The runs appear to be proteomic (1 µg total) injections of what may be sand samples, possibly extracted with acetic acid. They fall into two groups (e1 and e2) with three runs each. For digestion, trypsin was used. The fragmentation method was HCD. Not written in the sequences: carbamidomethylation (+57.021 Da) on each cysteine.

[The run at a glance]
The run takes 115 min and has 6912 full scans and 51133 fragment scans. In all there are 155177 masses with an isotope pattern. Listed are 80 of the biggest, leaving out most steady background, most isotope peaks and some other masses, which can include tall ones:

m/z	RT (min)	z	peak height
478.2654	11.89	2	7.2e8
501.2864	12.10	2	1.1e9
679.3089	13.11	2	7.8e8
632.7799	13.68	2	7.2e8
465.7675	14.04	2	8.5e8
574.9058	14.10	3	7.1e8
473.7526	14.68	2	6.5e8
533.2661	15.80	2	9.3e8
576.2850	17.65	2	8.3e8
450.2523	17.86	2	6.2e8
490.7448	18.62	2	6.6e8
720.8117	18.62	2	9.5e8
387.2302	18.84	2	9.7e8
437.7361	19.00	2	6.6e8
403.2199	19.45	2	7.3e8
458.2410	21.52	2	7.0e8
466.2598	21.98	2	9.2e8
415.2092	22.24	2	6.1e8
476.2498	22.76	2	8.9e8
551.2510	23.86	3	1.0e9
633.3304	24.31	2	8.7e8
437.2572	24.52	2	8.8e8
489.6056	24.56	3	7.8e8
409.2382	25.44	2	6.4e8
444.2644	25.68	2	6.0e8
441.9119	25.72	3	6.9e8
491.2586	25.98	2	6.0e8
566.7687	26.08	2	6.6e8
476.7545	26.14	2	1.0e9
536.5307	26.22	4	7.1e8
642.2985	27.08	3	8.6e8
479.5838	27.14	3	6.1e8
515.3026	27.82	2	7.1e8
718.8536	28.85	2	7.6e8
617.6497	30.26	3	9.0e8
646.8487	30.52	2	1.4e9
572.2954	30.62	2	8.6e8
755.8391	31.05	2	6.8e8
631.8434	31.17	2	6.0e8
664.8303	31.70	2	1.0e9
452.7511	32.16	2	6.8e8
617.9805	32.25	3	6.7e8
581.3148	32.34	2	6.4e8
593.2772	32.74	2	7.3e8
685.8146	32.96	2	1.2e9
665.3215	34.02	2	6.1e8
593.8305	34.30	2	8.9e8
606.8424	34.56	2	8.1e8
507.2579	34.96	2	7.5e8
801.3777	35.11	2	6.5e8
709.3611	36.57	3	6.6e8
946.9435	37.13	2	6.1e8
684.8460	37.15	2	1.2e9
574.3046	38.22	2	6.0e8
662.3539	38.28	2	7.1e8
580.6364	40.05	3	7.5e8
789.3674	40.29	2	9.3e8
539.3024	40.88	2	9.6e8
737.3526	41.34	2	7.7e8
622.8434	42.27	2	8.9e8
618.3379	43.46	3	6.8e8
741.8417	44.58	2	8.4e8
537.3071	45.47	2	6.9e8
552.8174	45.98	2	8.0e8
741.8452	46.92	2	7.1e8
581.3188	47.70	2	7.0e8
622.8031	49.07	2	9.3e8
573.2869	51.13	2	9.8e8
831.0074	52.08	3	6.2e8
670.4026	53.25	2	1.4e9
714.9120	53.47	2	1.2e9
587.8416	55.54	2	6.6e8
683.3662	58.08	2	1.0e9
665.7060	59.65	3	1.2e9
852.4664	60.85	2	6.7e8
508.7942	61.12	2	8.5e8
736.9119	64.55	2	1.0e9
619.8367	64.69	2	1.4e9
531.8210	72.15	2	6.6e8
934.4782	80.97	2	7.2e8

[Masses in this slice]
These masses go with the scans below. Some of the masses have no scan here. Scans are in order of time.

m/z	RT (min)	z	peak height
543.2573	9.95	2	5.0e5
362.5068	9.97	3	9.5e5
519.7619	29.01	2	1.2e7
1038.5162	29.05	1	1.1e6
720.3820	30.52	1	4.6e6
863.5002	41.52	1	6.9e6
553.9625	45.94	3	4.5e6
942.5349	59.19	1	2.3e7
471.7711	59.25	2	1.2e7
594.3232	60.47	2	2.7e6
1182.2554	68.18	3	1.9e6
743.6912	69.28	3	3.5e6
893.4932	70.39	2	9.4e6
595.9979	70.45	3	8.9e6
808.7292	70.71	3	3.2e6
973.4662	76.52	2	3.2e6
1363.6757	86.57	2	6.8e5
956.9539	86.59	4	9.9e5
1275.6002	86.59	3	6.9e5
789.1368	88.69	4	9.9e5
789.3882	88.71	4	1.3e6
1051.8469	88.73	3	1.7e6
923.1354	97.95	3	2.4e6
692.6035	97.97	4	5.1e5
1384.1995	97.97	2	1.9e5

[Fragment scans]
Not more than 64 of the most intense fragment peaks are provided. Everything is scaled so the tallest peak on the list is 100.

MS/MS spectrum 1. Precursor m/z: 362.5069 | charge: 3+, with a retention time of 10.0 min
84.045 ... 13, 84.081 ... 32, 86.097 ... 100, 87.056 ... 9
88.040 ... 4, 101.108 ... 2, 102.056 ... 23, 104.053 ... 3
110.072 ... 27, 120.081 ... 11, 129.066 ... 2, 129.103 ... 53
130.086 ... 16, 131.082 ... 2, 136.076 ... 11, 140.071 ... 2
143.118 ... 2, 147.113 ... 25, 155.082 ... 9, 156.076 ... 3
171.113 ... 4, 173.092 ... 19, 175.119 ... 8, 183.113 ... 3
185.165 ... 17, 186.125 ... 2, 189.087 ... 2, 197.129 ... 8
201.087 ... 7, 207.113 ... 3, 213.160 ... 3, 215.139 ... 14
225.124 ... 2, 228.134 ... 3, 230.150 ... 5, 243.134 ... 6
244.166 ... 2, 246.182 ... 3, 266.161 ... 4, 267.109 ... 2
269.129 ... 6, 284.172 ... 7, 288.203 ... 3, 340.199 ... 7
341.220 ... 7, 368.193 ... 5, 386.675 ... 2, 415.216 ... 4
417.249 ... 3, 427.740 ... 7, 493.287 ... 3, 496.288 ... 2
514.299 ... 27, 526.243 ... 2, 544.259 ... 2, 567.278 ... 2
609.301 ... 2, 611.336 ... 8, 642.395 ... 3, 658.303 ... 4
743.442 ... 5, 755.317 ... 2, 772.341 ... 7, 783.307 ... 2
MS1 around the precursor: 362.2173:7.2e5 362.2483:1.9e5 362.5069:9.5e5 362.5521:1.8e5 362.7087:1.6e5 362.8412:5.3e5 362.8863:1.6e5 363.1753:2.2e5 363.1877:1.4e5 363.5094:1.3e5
Putative peptide: AELNNEMHK, almost certain, 99%
Fragment annotation: {"imm(E-H2O)": 84.045, "imm(K-NH3)": 84.081, "imm(L/I)": 86.097, "imm(N)": 87.056, "imm(K)": 101.108, "imm(E)": 102.056, "imm(M)": 104.053, "imm(H)": 110.072, "y(1)-H2O": 129.103, "y(1)-NH3": 130.086, "y(1)": 147.113, "a(2)": 173.092, "b(2)": 201.087, "y(2)-H2O": 266.161, "y(2)": 284.172, "y(6)++": 386.675, "y(3)": 415.216, "y(4)-H2O": 526.243, "y(4)": 544.259, "y(5)": 658.303, "y(6)-NH3": 755.317, "y(6)": 772.341}
Probably mixed in: VLETKPGNVK, 3+, precursor 362.22. Ions: b(2) 213.160, y(2) 246.182, y(4) 417.249, y(5) 514.299, y(6) 642.395, y(7) 743.442

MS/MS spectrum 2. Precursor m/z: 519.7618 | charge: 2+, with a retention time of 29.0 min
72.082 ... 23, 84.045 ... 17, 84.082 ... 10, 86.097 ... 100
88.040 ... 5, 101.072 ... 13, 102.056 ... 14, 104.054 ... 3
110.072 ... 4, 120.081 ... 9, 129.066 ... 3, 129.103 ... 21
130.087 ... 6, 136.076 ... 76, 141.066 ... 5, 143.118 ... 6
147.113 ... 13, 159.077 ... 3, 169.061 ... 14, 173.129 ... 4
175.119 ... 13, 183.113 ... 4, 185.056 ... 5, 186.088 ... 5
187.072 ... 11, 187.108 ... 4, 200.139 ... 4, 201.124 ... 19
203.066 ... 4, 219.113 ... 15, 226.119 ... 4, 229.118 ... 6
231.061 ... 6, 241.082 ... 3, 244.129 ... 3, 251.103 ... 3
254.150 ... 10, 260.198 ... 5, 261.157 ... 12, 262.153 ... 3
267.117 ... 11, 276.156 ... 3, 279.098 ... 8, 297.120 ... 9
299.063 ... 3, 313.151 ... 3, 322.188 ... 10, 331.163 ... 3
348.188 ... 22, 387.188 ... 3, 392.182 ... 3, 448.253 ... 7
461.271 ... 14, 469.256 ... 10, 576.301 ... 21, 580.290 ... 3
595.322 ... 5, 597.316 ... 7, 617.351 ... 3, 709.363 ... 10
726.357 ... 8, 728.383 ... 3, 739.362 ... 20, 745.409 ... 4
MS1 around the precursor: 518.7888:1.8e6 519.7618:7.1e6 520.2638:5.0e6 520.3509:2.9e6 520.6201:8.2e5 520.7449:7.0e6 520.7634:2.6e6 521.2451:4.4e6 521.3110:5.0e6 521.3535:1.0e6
Putative peptide: EGIYDISNK, almost certain, 99%
Fragment annotation: {"imm(E-H2O)": 84.045, "imm(K-NH3)": 84.082, "imm(L/I)": 86.097, "imm(D)": 88.040, "a(1)": 102.056, "y(1)-H2O": 129.103, "y(1)-NH3": 130.087, "imm(Y)": 136.076, "y(1)": 147.113, "a(2)": 159.077, "b(2)-H2O": 169.061, "int(IS-CO)": 173.129, "int(IS-H2O)": 183.113, "b(2)": 187.072, "int(IS)": 201.124, "int(DI)": 229.118, "y(2)-NH3": 244.129, "int(YD-CO)": 251.103, "y(2)": 261.157, "int(YD)": 279.098, "y(3)-NH3": 331.163, "y(3)": 348.188, "int(IYD)": 392.182, "y(4)": 461.271, "y(5)": 576.301, "y(6)": 739.362}

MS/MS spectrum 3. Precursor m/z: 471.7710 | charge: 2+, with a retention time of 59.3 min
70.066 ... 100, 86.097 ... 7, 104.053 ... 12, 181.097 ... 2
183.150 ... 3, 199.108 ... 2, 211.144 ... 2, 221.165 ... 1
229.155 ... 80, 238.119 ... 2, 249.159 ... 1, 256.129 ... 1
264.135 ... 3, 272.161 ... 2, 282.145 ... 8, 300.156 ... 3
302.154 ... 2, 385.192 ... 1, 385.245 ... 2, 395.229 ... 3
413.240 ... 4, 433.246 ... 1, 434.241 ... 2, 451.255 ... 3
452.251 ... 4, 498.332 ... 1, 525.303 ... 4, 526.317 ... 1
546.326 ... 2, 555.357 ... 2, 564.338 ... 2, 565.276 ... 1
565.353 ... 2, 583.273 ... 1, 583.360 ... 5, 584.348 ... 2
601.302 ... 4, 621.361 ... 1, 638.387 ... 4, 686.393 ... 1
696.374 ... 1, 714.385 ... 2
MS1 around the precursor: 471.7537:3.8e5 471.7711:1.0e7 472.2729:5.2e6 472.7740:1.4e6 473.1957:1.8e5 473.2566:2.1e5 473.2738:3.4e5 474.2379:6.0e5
Putative peptide: IPTTIGMPL, highly likely, 95%
Fragment annotation: {"imm(P)": 70.066, "imm(L/I)": 86.097, "imm(M)": 104.053, "int(PT-H2O)": 181.097, "a(2)": 183.150, "int(PT)": 199.108, "b(2)": 211.144, "y(2)": 229.155, "int(TIG)": 272.161, "int(PTT-H2O)": 282.145, "int(PTT)": 300.156, "int(IGM)": 302.154, "a(4)": 385.245, "b(4)-H2O": 395.229, "b(4)": 413.240, "int(PTTIGM)": 601.302, "a(7)": 686.393, "b(7)-H2O": 696.374, "b(7)": 714.385}

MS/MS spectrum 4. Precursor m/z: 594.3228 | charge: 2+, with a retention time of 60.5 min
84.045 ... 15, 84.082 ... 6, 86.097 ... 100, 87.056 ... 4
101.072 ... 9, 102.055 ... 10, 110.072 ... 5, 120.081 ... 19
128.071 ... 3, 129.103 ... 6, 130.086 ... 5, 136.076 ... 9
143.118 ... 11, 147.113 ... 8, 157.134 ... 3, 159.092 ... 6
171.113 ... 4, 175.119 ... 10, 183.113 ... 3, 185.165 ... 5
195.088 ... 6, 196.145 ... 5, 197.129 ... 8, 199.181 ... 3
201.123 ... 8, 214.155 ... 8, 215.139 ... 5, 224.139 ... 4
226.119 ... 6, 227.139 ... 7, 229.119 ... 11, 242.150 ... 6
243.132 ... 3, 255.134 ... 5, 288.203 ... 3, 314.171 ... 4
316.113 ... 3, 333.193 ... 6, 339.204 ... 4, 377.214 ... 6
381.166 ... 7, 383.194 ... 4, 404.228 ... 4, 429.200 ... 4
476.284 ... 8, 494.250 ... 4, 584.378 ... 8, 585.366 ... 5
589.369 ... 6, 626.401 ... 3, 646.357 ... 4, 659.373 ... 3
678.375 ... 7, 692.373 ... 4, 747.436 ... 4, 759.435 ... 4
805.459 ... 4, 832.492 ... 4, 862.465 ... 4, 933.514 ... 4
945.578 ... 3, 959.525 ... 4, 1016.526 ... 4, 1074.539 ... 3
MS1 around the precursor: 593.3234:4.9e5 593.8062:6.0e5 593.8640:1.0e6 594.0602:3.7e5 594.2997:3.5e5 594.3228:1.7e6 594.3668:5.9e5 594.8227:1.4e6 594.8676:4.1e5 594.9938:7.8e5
Putative peptide: IDAEILEAWK, almost certain, 99%
Fragment annotation: {"imm(E-H2O)": 84.045, "imm(K-NH3)": 84.082, "imm(L/I)": 86.097, "imm(E)": 102.055, "y(1)-H2O": 129.103, "y(1)-NH3": 130.086, "y(1)": 147.113, "imm(W)": 159.092, "a(2)": 201.123, "b(2)": 229.119, "int(AEI)": 314.171, "int(DAE)": 316.113, "y(2)": 333.193, "y(3)": 404.228, "b(4)": 429.200, "y(5)": 646.357, "y(6)": 759.435, "y(8)": 959.525, "y(9)": 1074.539}

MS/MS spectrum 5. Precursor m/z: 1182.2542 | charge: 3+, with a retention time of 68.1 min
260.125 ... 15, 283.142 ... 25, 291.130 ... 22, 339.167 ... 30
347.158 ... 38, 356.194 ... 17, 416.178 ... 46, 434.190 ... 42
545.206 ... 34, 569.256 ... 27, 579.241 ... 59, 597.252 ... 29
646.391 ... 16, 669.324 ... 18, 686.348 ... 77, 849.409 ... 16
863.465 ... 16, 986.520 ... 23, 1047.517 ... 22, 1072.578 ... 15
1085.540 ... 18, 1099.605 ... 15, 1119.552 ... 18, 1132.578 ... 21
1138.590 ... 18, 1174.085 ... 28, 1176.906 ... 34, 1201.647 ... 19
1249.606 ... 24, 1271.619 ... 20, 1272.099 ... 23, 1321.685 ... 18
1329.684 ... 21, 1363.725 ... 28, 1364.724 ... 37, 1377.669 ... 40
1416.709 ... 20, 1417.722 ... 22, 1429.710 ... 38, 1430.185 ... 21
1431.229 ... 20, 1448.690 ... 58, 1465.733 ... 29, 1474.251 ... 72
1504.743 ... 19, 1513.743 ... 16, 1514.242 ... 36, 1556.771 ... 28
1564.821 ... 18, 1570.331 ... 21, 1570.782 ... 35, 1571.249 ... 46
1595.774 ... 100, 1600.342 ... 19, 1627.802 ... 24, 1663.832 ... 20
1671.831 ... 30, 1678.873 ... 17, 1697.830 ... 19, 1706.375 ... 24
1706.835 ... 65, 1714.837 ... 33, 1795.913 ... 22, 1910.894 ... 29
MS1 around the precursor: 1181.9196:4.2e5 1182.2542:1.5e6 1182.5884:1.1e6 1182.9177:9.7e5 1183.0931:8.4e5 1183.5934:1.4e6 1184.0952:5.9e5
Putative peptide: unknown
A peptide near this m/z would explain some peaks: QVQVDTVFAQDEMIDTIGVTR, 2+, precursor 1183.09. Ions: b(3) 356.194, y(6) 646.391, y(11) 1249.606, y(12) 1377.669, y(14) 1595.774

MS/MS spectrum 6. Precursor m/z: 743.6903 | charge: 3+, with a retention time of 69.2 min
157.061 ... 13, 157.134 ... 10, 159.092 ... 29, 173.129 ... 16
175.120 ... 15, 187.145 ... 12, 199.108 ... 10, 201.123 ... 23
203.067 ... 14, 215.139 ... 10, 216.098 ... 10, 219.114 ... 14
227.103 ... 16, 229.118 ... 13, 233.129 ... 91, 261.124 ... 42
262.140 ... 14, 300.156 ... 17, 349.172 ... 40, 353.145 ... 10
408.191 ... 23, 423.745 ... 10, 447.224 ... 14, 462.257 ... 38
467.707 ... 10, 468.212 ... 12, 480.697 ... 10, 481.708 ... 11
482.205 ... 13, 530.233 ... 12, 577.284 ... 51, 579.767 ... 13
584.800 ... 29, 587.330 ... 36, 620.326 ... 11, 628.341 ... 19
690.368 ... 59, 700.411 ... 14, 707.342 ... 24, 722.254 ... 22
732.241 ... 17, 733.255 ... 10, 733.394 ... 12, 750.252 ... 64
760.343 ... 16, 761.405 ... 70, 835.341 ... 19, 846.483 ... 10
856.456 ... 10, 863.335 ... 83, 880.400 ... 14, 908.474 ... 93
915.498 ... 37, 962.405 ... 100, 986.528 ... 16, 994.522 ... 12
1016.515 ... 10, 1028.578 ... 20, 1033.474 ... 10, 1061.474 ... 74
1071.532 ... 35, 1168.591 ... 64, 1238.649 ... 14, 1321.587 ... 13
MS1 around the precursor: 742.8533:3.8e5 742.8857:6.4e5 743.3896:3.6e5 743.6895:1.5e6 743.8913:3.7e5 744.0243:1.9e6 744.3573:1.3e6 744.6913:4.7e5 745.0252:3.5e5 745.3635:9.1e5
Putative peptide: SDYCSHIVVPYFALDLSDK, almost certain, 99%
Fragment annotation: {"int(LS-CO)": 173.129, "int(LS)": 201.123, "b(2)": 203.067, "int(FA)": 219.114, "int(LD)": 229.118, "int(PY-CO)": 233.129, "int(PY)": 261.124, "y(2)": 262.140, "int(ALD)": 300.156, "y(3)": 349.172, "int(PYF)": 408.191, "int(FALD)": 447.224, "y(4)": 462.257, "b(8)++": 481.708, "y(5)": 577.284, "b(10)++": 579.767, "y(10)++": 584.800, "y(6)": 690.368, "int(PYFALD)": 707.342, "a(6)": 722.254, "b(6)-H2O": 732.241, "b(6)": 750.252, "y(7)": 761.405, "a(7)": 835.341, "b(7)": 863.335, "y(8)": 908.474, "b(8)": 962.405, "a(9)": 1033.474, "b(9)": 1061.474, "y(9)": 1071.532, "y(10)": 1168.591, "b(11)": 1321.587}

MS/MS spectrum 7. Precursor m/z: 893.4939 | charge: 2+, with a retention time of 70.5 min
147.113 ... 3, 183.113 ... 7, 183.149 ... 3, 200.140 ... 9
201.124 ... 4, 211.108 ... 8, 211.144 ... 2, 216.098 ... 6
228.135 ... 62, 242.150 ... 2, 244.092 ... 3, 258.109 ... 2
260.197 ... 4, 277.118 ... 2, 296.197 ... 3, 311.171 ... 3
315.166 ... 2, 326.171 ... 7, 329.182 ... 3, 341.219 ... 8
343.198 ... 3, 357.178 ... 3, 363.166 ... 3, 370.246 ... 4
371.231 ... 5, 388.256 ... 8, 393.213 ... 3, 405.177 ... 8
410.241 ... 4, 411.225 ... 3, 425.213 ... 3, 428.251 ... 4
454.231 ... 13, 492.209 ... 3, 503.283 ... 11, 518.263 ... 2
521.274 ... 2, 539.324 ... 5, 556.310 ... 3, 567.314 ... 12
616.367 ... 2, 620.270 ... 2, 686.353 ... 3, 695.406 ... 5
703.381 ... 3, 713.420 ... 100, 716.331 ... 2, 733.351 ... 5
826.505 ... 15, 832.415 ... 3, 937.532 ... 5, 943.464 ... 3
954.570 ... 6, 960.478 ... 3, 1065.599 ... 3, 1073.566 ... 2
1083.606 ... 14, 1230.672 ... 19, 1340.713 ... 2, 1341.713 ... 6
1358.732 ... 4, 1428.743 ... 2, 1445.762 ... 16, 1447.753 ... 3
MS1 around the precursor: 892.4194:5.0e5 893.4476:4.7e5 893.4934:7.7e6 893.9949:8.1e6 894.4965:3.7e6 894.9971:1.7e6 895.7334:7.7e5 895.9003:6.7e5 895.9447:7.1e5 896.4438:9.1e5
Putative peptide: LNISQFEQIPLDQLK, almost certain, 99%
Fragment annotation: {"y(1)": 147.113, "int(IS-H2O)": 183.113, "int(IP-CO)": 183.149, "a(2)": 200.140, "int(IS)": 201.124, "b(2)-NH3": 211.108, "int(IP)": 211.144, "int(SQ)": 216.098, "b(2)": 228.135, "int(QI)": 242.150, "int(DQ)": 244.092, "int(EQ)": 258.109, "y(2)": 260.197, "int(FE)": 277.118, "int(ISQ-H2O)": 311.171, "int(NIS)": 315.166, "int(PLD)": 326.171, "int(ISQ)": 329.182, "b(3)": 341.219, "int(LDQ)": 357.178, "int(SQF)": 363.166, "y(3)-H2O": 370.246, "y(3)-NH3": 371.231, "y(3)": 388.256, "int(QFE)": 405.177, "b(4)-H2O": 410.241, "b(4)-NH3": 411.225, "b(4)": 428.251, "int(PLDQ)": 454.231, "int(SQFE)": 492.209, "y(4)": 503.283, "int(FEQI)": 518.263, "b(5)": 556.310, "int(PLDQL)": 567.314, "y(5)": 616.367, "b(6)-NH3": 686.353, "y(6)-H2O": 695.406, "b(6)": 703.381, "y(6)": 713.420, "y(7)": 826.505, "b(7)": 832.415, "y(8)-NH3": 937.532, "y(8)": 954.570, "b(8)": 960.478, "y(9)-H2O": 1065.599, "b(9)": 1073.566, "y(9)": 1083.606, "y(10)": 1230.672, "y(11)-H2O": 1340.713, "y(11)-NH3": 1341.713, "y(11)": 1358.732, "y(12)-NH3": 1428.743, "y(12)": 1445.762}

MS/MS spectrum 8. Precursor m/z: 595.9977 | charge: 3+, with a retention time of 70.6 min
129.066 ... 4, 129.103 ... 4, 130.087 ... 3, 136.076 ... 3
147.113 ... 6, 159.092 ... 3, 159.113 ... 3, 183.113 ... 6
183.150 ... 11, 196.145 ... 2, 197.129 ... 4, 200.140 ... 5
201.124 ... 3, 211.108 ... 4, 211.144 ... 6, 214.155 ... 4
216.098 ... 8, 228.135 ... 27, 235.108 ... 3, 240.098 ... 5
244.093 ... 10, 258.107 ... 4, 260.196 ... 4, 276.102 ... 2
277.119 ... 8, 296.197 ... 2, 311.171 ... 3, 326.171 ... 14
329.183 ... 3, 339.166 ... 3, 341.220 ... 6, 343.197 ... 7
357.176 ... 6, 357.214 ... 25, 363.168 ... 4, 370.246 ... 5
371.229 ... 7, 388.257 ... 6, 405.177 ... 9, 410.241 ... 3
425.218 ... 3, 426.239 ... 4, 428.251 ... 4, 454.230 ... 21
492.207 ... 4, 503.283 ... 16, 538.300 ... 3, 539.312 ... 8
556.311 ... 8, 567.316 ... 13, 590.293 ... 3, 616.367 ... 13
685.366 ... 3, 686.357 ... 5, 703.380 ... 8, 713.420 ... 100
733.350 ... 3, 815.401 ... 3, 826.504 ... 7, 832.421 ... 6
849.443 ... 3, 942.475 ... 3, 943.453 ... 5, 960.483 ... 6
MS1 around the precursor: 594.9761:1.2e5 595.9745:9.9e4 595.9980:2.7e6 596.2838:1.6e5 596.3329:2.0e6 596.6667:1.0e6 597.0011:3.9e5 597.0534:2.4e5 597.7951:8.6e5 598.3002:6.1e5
Same neutral mass as scan 7, at another charge and at about the same time. Recurring here: scan 7's b(8), y(1), y(2), y(3), y(4), y(5), y(6) and y(7).
Putative peptide: LNISQFEQIPLDQLK, almost certain, 99%
Fragment annotation: {"y(1)-H2O": 129.103, "y(1)-NH3": 130.087, "y(1)": 147.113, "int(IS-H2O)": 183.113, "int(IP-CO)": 183.150, "a(2)": 200.140, "int(IS)": 201.124, "b(2)-NH3": 211.108, "int(IP)": 211.144, "int(SQ)": 216.098, "b(2)": 228.135, "int(EQ-H2O)": 240.098, "int(DQ)": 244.093, "int(EQ)": 258.107, "y(2)": 260.196, "int(FE)": 277.119, "int(ISQ-H2O)": 311.171, "int(PLD)": 326.171, "int(ISQ)": 329.183, "b(3)": 341.220, "int(LDQ)": 357.176, "y(6)++": 357.214, "int(SQF)": 363.168, "y(3)-H2O": 370.246, "y(3)-NH3": 371.229, "y(3)": 388.257, "int(QFE)": 405.177, "b(4)-H2O": 410.241, "b(4)": 428.251, "int(PLDQ)": 454.230, "int(SQFE)": 492.207, "y(4)": 503.283, "b(5)-H2O": 538.300, "b(5)": 556.311, "int(PLDQL)": 567.316, "y(5)": 616.367, "b(6)-H2O": 685.366, "b(6)-NH3": 686.357, "b(6)": 703.380, "y(6)": 713.420, "b(7)-NH3": 815.401, "y(7)": 826.504, "b(7)": 832.421, "b(8)-H2O": 942.475, "b(8)-NH3": 943.453, "b(8)": 960.483}

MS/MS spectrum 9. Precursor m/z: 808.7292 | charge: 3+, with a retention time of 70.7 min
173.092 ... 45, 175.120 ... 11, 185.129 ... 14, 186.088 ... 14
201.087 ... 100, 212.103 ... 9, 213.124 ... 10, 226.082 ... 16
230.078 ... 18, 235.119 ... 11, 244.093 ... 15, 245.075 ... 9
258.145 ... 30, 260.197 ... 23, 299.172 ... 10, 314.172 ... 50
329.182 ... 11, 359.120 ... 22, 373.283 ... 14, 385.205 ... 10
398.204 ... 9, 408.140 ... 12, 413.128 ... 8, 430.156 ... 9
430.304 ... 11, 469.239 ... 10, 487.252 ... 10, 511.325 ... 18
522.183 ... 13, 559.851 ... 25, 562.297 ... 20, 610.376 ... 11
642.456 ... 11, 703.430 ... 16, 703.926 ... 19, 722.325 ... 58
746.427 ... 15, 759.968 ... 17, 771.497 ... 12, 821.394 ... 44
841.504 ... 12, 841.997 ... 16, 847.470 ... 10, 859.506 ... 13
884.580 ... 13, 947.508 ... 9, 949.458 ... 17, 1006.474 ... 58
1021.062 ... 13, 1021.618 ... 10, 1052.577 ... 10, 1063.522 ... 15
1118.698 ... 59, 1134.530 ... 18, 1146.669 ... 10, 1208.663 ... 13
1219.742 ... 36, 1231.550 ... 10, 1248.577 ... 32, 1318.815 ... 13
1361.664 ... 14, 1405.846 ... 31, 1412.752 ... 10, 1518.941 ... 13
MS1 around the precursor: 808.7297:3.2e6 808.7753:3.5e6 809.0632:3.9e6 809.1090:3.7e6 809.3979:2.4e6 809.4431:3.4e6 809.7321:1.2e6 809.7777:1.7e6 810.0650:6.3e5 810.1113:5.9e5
Putative peptide: SAVASAMLANFLNQGQVCTNATR, almost certain, 99%
Fragment annotation: {"y(1)": 175.120, "b(3)": 258.145, "int(LAN)": 299.172, "b(4)": 329.182, "b(5)-H2O": 398.204, "b(6)-H2O": 469.239, "b(6)": 487.252, "y(5)": 562.297, "y(6)": 722.325, "y(7)": 821.394, "y(8)": 949.458, "y(9)": 1006.474, "b(11)": 1063.522, "y(10)": 1134.530, "y(11)-NH3": 1231.550, "y(11)": 1248.577, "y(12)": 1361.664}

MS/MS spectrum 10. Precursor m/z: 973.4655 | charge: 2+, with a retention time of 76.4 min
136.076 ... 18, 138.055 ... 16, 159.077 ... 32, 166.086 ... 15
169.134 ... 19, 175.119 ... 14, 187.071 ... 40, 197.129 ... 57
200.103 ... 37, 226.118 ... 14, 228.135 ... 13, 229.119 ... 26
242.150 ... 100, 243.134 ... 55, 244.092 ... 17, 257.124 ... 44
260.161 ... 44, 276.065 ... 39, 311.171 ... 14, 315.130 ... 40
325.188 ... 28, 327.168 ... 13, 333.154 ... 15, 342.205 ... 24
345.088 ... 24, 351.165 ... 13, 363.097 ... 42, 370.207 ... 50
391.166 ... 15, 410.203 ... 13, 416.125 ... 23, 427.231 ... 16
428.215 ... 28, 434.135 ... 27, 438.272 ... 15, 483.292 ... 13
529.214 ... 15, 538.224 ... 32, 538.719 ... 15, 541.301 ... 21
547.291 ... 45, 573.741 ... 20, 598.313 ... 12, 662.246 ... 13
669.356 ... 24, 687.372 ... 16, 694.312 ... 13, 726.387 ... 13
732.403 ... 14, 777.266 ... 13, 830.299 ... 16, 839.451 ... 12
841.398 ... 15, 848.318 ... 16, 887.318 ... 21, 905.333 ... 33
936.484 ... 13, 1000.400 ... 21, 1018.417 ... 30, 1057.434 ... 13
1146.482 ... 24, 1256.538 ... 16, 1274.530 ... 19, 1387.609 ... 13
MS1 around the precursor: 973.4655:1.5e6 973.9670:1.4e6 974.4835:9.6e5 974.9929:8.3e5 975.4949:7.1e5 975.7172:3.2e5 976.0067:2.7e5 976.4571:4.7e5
Putative peptide: CDSALDDAGLGAQLIDAQI, almost certain, 99%
Fragment annotation: {"int(GLG)": 228.135, "y(2)-H2O": 242.150, "y(2)-NH3": 243.134, "int(DAG)": 244.092, "int(GAQ)": 257.124, "y(2)": 260.161, "b(2)": 276.065, "int(DAQ)": 315.130, "int(LID)": 342.205, "b(3)-H2O": 345.088, "b(3)": 363.097, "int(LGAQ)": 370.207, "b(4)-H2O": 416.125, "y(4)-H2O": 428.215, "b(4)": 434.135, "b(5)-H2O": 529.214, "y(5)-H2O": 541.301, "b(6)": 662.246, "b(7)": 777.266, "b(8)-H2O": 830.299, "b(8)": 848.318, "b(9)-H2O": 887.318, "b(9)": 905.333, "b(10)-H2O": 1000.400, "b(10)": 1018.417, "b(11)-H2O": 1057.434, "b(12)": 1146.482, "b(13)": 1274.530, "b(14)": 1387.609}

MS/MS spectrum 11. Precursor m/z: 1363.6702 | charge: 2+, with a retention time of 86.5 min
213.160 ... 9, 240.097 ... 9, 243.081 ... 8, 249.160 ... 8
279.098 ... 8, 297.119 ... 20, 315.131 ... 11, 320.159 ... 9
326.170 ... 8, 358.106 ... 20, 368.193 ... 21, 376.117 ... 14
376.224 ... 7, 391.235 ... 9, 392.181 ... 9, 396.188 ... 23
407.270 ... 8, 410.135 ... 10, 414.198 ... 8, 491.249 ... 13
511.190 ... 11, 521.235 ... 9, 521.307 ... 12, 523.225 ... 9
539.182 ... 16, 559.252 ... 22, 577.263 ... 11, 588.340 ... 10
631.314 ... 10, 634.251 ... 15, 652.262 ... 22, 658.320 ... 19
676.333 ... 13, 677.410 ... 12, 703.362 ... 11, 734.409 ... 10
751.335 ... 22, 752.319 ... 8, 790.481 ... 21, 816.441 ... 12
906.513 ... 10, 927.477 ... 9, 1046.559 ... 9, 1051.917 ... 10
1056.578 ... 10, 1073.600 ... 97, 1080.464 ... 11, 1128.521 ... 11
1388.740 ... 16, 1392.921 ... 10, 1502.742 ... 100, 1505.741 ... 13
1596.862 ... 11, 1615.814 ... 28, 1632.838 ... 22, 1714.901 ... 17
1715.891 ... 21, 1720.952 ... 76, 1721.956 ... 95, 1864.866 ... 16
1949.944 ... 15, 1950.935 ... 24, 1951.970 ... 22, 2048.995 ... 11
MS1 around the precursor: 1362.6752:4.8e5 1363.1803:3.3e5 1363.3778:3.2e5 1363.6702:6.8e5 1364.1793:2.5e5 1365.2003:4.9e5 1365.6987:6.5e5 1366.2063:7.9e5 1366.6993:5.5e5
Putative peptide: none found

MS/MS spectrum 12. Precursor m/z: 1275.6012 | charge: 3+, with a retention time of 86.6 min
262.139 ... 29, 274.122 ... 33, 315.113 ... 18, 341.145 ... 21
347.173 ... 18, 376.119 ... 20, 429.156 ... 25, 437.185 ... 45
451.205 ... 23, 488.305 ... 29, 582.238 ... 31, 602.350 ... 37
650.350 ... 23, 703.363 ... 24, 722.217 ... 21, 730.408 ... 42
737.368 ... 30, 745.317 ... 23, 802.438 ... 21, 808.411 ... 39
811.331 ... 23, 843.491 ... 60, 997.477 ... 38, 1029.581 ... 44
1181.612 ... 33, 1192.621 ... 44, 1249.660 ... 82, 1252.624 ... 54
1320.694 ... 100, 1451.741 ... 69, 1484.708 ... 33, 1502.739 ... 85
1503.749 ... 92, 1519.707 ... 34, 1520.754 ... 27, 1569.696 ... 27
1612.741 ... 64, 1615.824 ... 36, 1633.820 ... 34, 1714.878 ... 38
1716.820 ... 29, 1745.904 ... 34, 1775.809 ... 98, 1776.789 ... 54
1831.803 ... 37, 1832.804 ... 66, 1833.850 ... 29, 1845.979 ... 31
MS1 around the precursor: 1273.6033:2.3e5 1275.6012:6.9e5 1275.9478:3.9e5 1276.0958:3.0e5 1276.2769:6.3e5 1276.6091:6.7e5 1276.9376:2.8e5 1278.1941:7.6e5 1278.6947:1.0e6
Putative peptide: ILEFAEVHQNACAEYGPCGNLMAGYWLQNLIDK, almost certain, 99%
Fragment annotation: {"y(2)": 262.139, "int(GPC)": 315.113, "int(PCGN)": 429.156, "int(HQNA)": 451.205, "y(4)": 488.305, "y(5)": 602.350, "b(6)": 703.363, "y(6)": 730.408, "b(7)": 802.438, "y(7)": 843.491, "y(8)": 1029.581, "b(10)": 1181.612, "y(9)": 1192.621, "y(10)": 1249.660, "b(11)": 1252.624, "y(11)": 1320.694, "y(12)": 1451.741, "b(14)": 1612.741, "b(15)": 1775.809, "b(16)": 1832.804}

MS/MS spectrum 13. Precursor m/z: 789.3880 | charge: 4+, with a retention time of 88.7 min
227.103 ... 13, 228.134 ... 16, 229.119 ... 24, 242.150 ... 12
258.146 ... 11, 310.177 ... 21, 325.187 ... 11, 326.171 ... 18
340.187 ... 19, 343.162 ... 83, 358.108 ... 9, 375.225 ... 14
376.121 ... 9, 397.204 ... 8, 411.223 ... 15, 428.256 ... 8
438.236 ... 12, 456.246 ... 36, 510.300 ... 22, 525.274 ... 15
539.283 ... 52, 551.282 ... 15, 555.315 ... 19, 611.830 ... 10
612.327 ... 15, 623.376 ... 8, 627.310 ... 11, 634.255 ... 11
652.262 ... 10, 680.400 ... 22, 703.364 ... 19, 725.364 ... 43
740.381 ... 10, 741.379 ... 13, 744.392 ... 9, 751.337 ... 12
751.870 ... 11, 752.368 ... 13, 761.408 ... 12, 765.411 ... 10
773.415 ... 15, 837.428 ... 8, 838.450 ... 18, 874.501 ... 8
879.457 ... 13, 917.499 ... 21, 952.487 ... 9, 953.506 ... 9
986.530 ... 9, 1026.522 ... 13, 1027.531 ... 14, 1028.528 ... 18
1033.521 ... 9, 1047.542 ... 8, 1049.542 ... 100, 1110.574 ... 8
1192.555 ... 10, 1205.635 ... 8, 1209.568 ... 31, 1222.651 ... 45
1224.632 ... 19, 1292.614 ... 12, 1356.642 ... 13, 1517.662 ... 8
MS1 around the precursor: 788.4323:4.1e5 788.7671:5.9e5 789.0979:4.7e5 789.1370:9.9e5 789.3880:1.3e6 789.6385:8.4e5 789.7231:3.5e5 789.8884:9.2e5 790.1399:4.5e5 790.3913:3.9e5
Putative peptide: DLNLVGELQGAALQTNCFCPNLWTQYK at M+1, almost certain, 98%
Fragment annotation: {"int(LN)": 228.134, "b(2)": 229.119, "int(LQ)": 242.150, "y(2)": 310.177, "int(PNL)": 325.187, "b(3)": 343.162, "y(3)": 438.236, "b(4)": 456.246, "y(8)++": 525.274, "y(4)": 539.283, "b(5)": 555.315, "y(5)": 725.364, "b(7)": 741.379, "y(6)": 838.450, "y(7)": 952.487, "y(8)": 1049.542, "b(11)": 1110.574, "y(9)-NH3": 1192.555, "y(9)": 1209.568, "y(10)": 1356.642}

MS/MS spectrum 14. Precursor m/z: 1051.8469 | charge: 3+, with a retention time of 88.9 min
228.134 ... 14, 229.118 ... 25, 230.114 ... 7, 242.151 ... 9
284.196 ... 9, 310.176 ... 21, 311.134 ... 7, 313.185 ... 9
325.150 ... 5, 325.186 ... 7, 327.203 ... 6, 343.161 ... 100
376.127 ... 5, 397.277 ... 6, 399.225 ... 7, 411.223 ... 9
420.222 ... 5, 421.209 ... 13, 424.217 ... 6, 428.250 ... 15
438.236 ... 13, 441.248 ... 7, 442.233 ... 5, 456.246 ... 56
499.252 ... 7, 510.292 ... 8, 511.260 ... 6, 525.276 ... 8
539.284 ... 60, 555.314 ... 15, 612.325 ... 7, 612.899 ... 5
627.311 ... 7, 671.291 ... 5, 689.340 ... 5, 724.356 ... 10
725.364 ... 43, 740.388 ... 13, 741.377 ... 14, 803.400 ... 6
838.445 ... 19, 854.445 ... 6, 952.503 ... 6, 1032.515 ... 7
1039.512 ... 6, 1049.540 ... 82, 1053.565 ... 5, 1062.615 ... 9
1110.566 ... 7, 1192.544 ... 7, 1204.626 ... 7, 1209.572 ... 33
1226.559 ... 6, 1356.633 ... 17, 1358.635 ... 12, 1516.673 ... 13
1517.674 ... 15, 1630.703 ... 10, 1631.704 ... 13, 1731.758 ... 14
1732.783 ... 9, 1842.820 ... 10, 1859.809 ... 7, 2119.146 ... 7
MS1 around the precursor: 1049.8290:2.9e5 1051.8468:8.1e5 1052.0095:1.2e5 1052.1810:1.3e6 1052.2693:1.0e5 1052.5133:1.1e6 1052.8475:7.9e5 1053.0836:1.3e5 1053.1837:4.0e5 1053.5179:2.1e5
Putative peptide: DLNLVGELQGAALQTNCFCPNLWTQYK, almost certain, 99%
Fragment annotation: {"int(LN)": 228.134, "b(2)": 229.118, "int(QT)": 230.114, "int(LQ)": 242.151, "y(2)": 310.176, "int(ALQ)": 313.185, "b(3)-H2O": 325.150, "int(PNL)": 325.186, "int(NLV)": 327.203, "b(3)": 343.161, "int(TNC)": 376.127, "int(LVGE)": 399.225, "y(3)-H2O": 420.222, "y(3)-NH3": 421.209, "a(4)": 428.250, "y(3)": 438.236, "b(4)": 456.246, "y(8)++": 525.276, "y(4)": 539.284, "b(5)": 555.314, "b(6)": 612.325, "b(7)-NH3": 724.356, "y(5)": 725.364, "b(7)": 741.377, "y(6)": 838.445, "y(7)": 952.503, "y(8)-NH3": 1032.515, "y(8)": 1049.540, "b(11)": 1110.566, "y(9)-NH3": 1192.544, "y(9)": 1209.572, "y(10)": 1356.633, "y(11)": 1516.673, "y(11) iso1": 1517.674, "y(12)": 1630.703, "y(12) iso1": 1631.704, "y(13)": 1731.758, "y(14)-NH3": 1842.820, "y(14)": 1859.809}

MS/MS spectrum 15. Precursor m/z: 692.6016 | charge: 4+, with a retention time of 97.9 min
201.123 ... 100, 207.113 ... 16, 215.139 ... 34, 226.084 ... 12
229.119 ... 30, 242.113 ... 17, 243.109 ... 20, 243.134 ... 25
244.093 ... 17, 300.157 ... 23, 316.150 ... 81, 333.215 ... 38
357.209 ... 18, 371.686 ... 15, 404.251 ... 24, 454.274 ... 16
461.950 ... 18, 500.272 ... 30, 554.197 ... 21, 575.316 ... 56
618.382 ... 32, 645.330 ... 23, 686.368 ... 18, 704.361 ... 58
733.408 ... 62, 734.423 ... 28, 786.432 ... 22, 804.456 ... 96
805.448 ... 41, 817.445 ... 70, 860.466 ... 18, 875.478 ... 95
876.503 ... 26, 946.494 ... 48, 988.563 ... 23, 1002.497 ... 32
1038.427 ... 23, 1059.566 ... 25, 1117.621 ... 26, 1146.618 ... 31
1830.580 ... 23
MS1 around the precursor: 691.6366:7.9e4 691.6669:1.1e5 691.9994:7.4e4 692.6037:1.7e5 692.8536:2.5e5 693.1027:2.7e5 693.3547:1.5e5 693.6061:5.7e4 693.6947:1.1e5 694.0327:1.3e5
Putative peptide: TVDIAYGGENGFNQAIELAADTLASVK, highly likely, 90%
Fragment annotation: {"b(2)": 201.123, "int(TL)": 215.139, "int(EN-H2O)": 226.084, "int(DI)": 229.119, "int(NQ)": 243.109, "int(IE)": 243.134, "int(EN)": 244.093, "int(DIA)": 300.157, "b(3)": 316.150, "y(3)": 333.215, "y(4)": 404.251, "b(5)": 500.272, "y(6)": 618.382, "b(6)-H2O": 645.330, "y(7)": 733.408, "y(8)-H2O": 786.432, "y(8)": 804.456, "y(9)": 875.478, "y(10)": 988.563, "y(11)": 1117.621}

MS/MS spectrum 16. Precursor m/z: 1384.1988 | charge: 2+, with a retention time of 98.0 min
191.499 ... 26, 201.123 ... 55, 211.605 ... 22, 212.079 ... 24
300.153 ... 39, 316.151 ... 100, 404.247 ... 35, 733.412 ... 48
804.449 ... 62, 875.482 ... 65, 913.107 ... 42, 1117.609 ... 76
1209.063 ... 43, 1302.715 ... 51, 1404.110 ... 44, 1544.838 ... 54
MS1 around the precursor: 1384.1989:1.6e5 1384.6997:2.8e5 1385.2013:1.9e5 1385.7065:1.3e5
The same neutral mass as scan 15, in a different charge state and at about the same time. Shared peaks include scan 15's b(2), b(3), y(4), y(7), y(8), y(9) and y(11).
Putative peptide: TVDIAYGGENGFNQAIELAADTLASVK, highly likely, 90%
Fragment annotation: {"b(2)": 201.123, "int(DIA)": 300.153, "b(3)": 316.151, "y(4)": 404.247, "y(7)": 733.412, "y(8)": 804.449, "y(9)": 875.482, "y(11)": 1117.609}

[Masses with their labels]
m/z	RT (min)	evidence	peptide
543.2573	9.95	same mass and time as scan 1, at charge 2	AELNNEMHK
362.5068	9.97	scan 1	AELNNEMHK
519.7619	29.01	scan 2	EGIYDISNK
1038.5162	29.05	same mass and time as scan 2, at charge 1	EGIYDISNK
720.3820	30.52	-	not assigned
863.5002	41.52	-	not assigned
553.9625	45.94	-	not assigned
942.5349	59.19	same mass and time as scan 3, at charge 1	IPTTIGMPL
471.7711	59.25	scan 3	IPTTIGMPL
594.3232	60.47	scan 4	IDAEILEAWK
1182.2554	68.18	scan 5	not assigned
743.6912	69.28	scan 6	SDYCSHIVVPYFALDLSDK
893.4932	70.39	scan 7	LNISQFEQIPLDQLK
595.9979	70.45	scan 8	LNISQFEQIPLDQLK
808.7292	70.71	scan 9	SAVASAMLANFLNQGQVCTNATR
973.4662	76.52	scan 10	CDSALDDAGLGAQLIDAQI
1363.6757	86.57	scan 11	not assigned
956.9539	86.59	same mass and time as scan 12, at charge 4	ILEFAEVHQNACAEYGPCGNLMAGYWLQNLIDK
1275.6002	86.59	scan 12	ILEFAEVHQNACAEYGPCGNLMAGYWLQNLIDK
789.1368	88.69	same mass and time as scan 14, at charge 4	DLNLVGELQGAALQTNCFCPNLWTQYK
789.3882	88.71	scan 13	DLNLVGELQGAALQTNCFCPNLWTQYK at M+1
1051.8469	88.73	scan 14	DLNLVGELQGAALQTNCFCPNLWTQYK
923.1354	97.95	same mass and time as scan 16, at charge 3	TVDIAYGGENGFNQAIELAADTLASVK
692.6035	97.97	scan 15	TVDIAYGGENGFNQAIELAADTLASVK
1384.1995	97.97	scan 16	TVDIAYGGENGFNQAIELAADTLASVK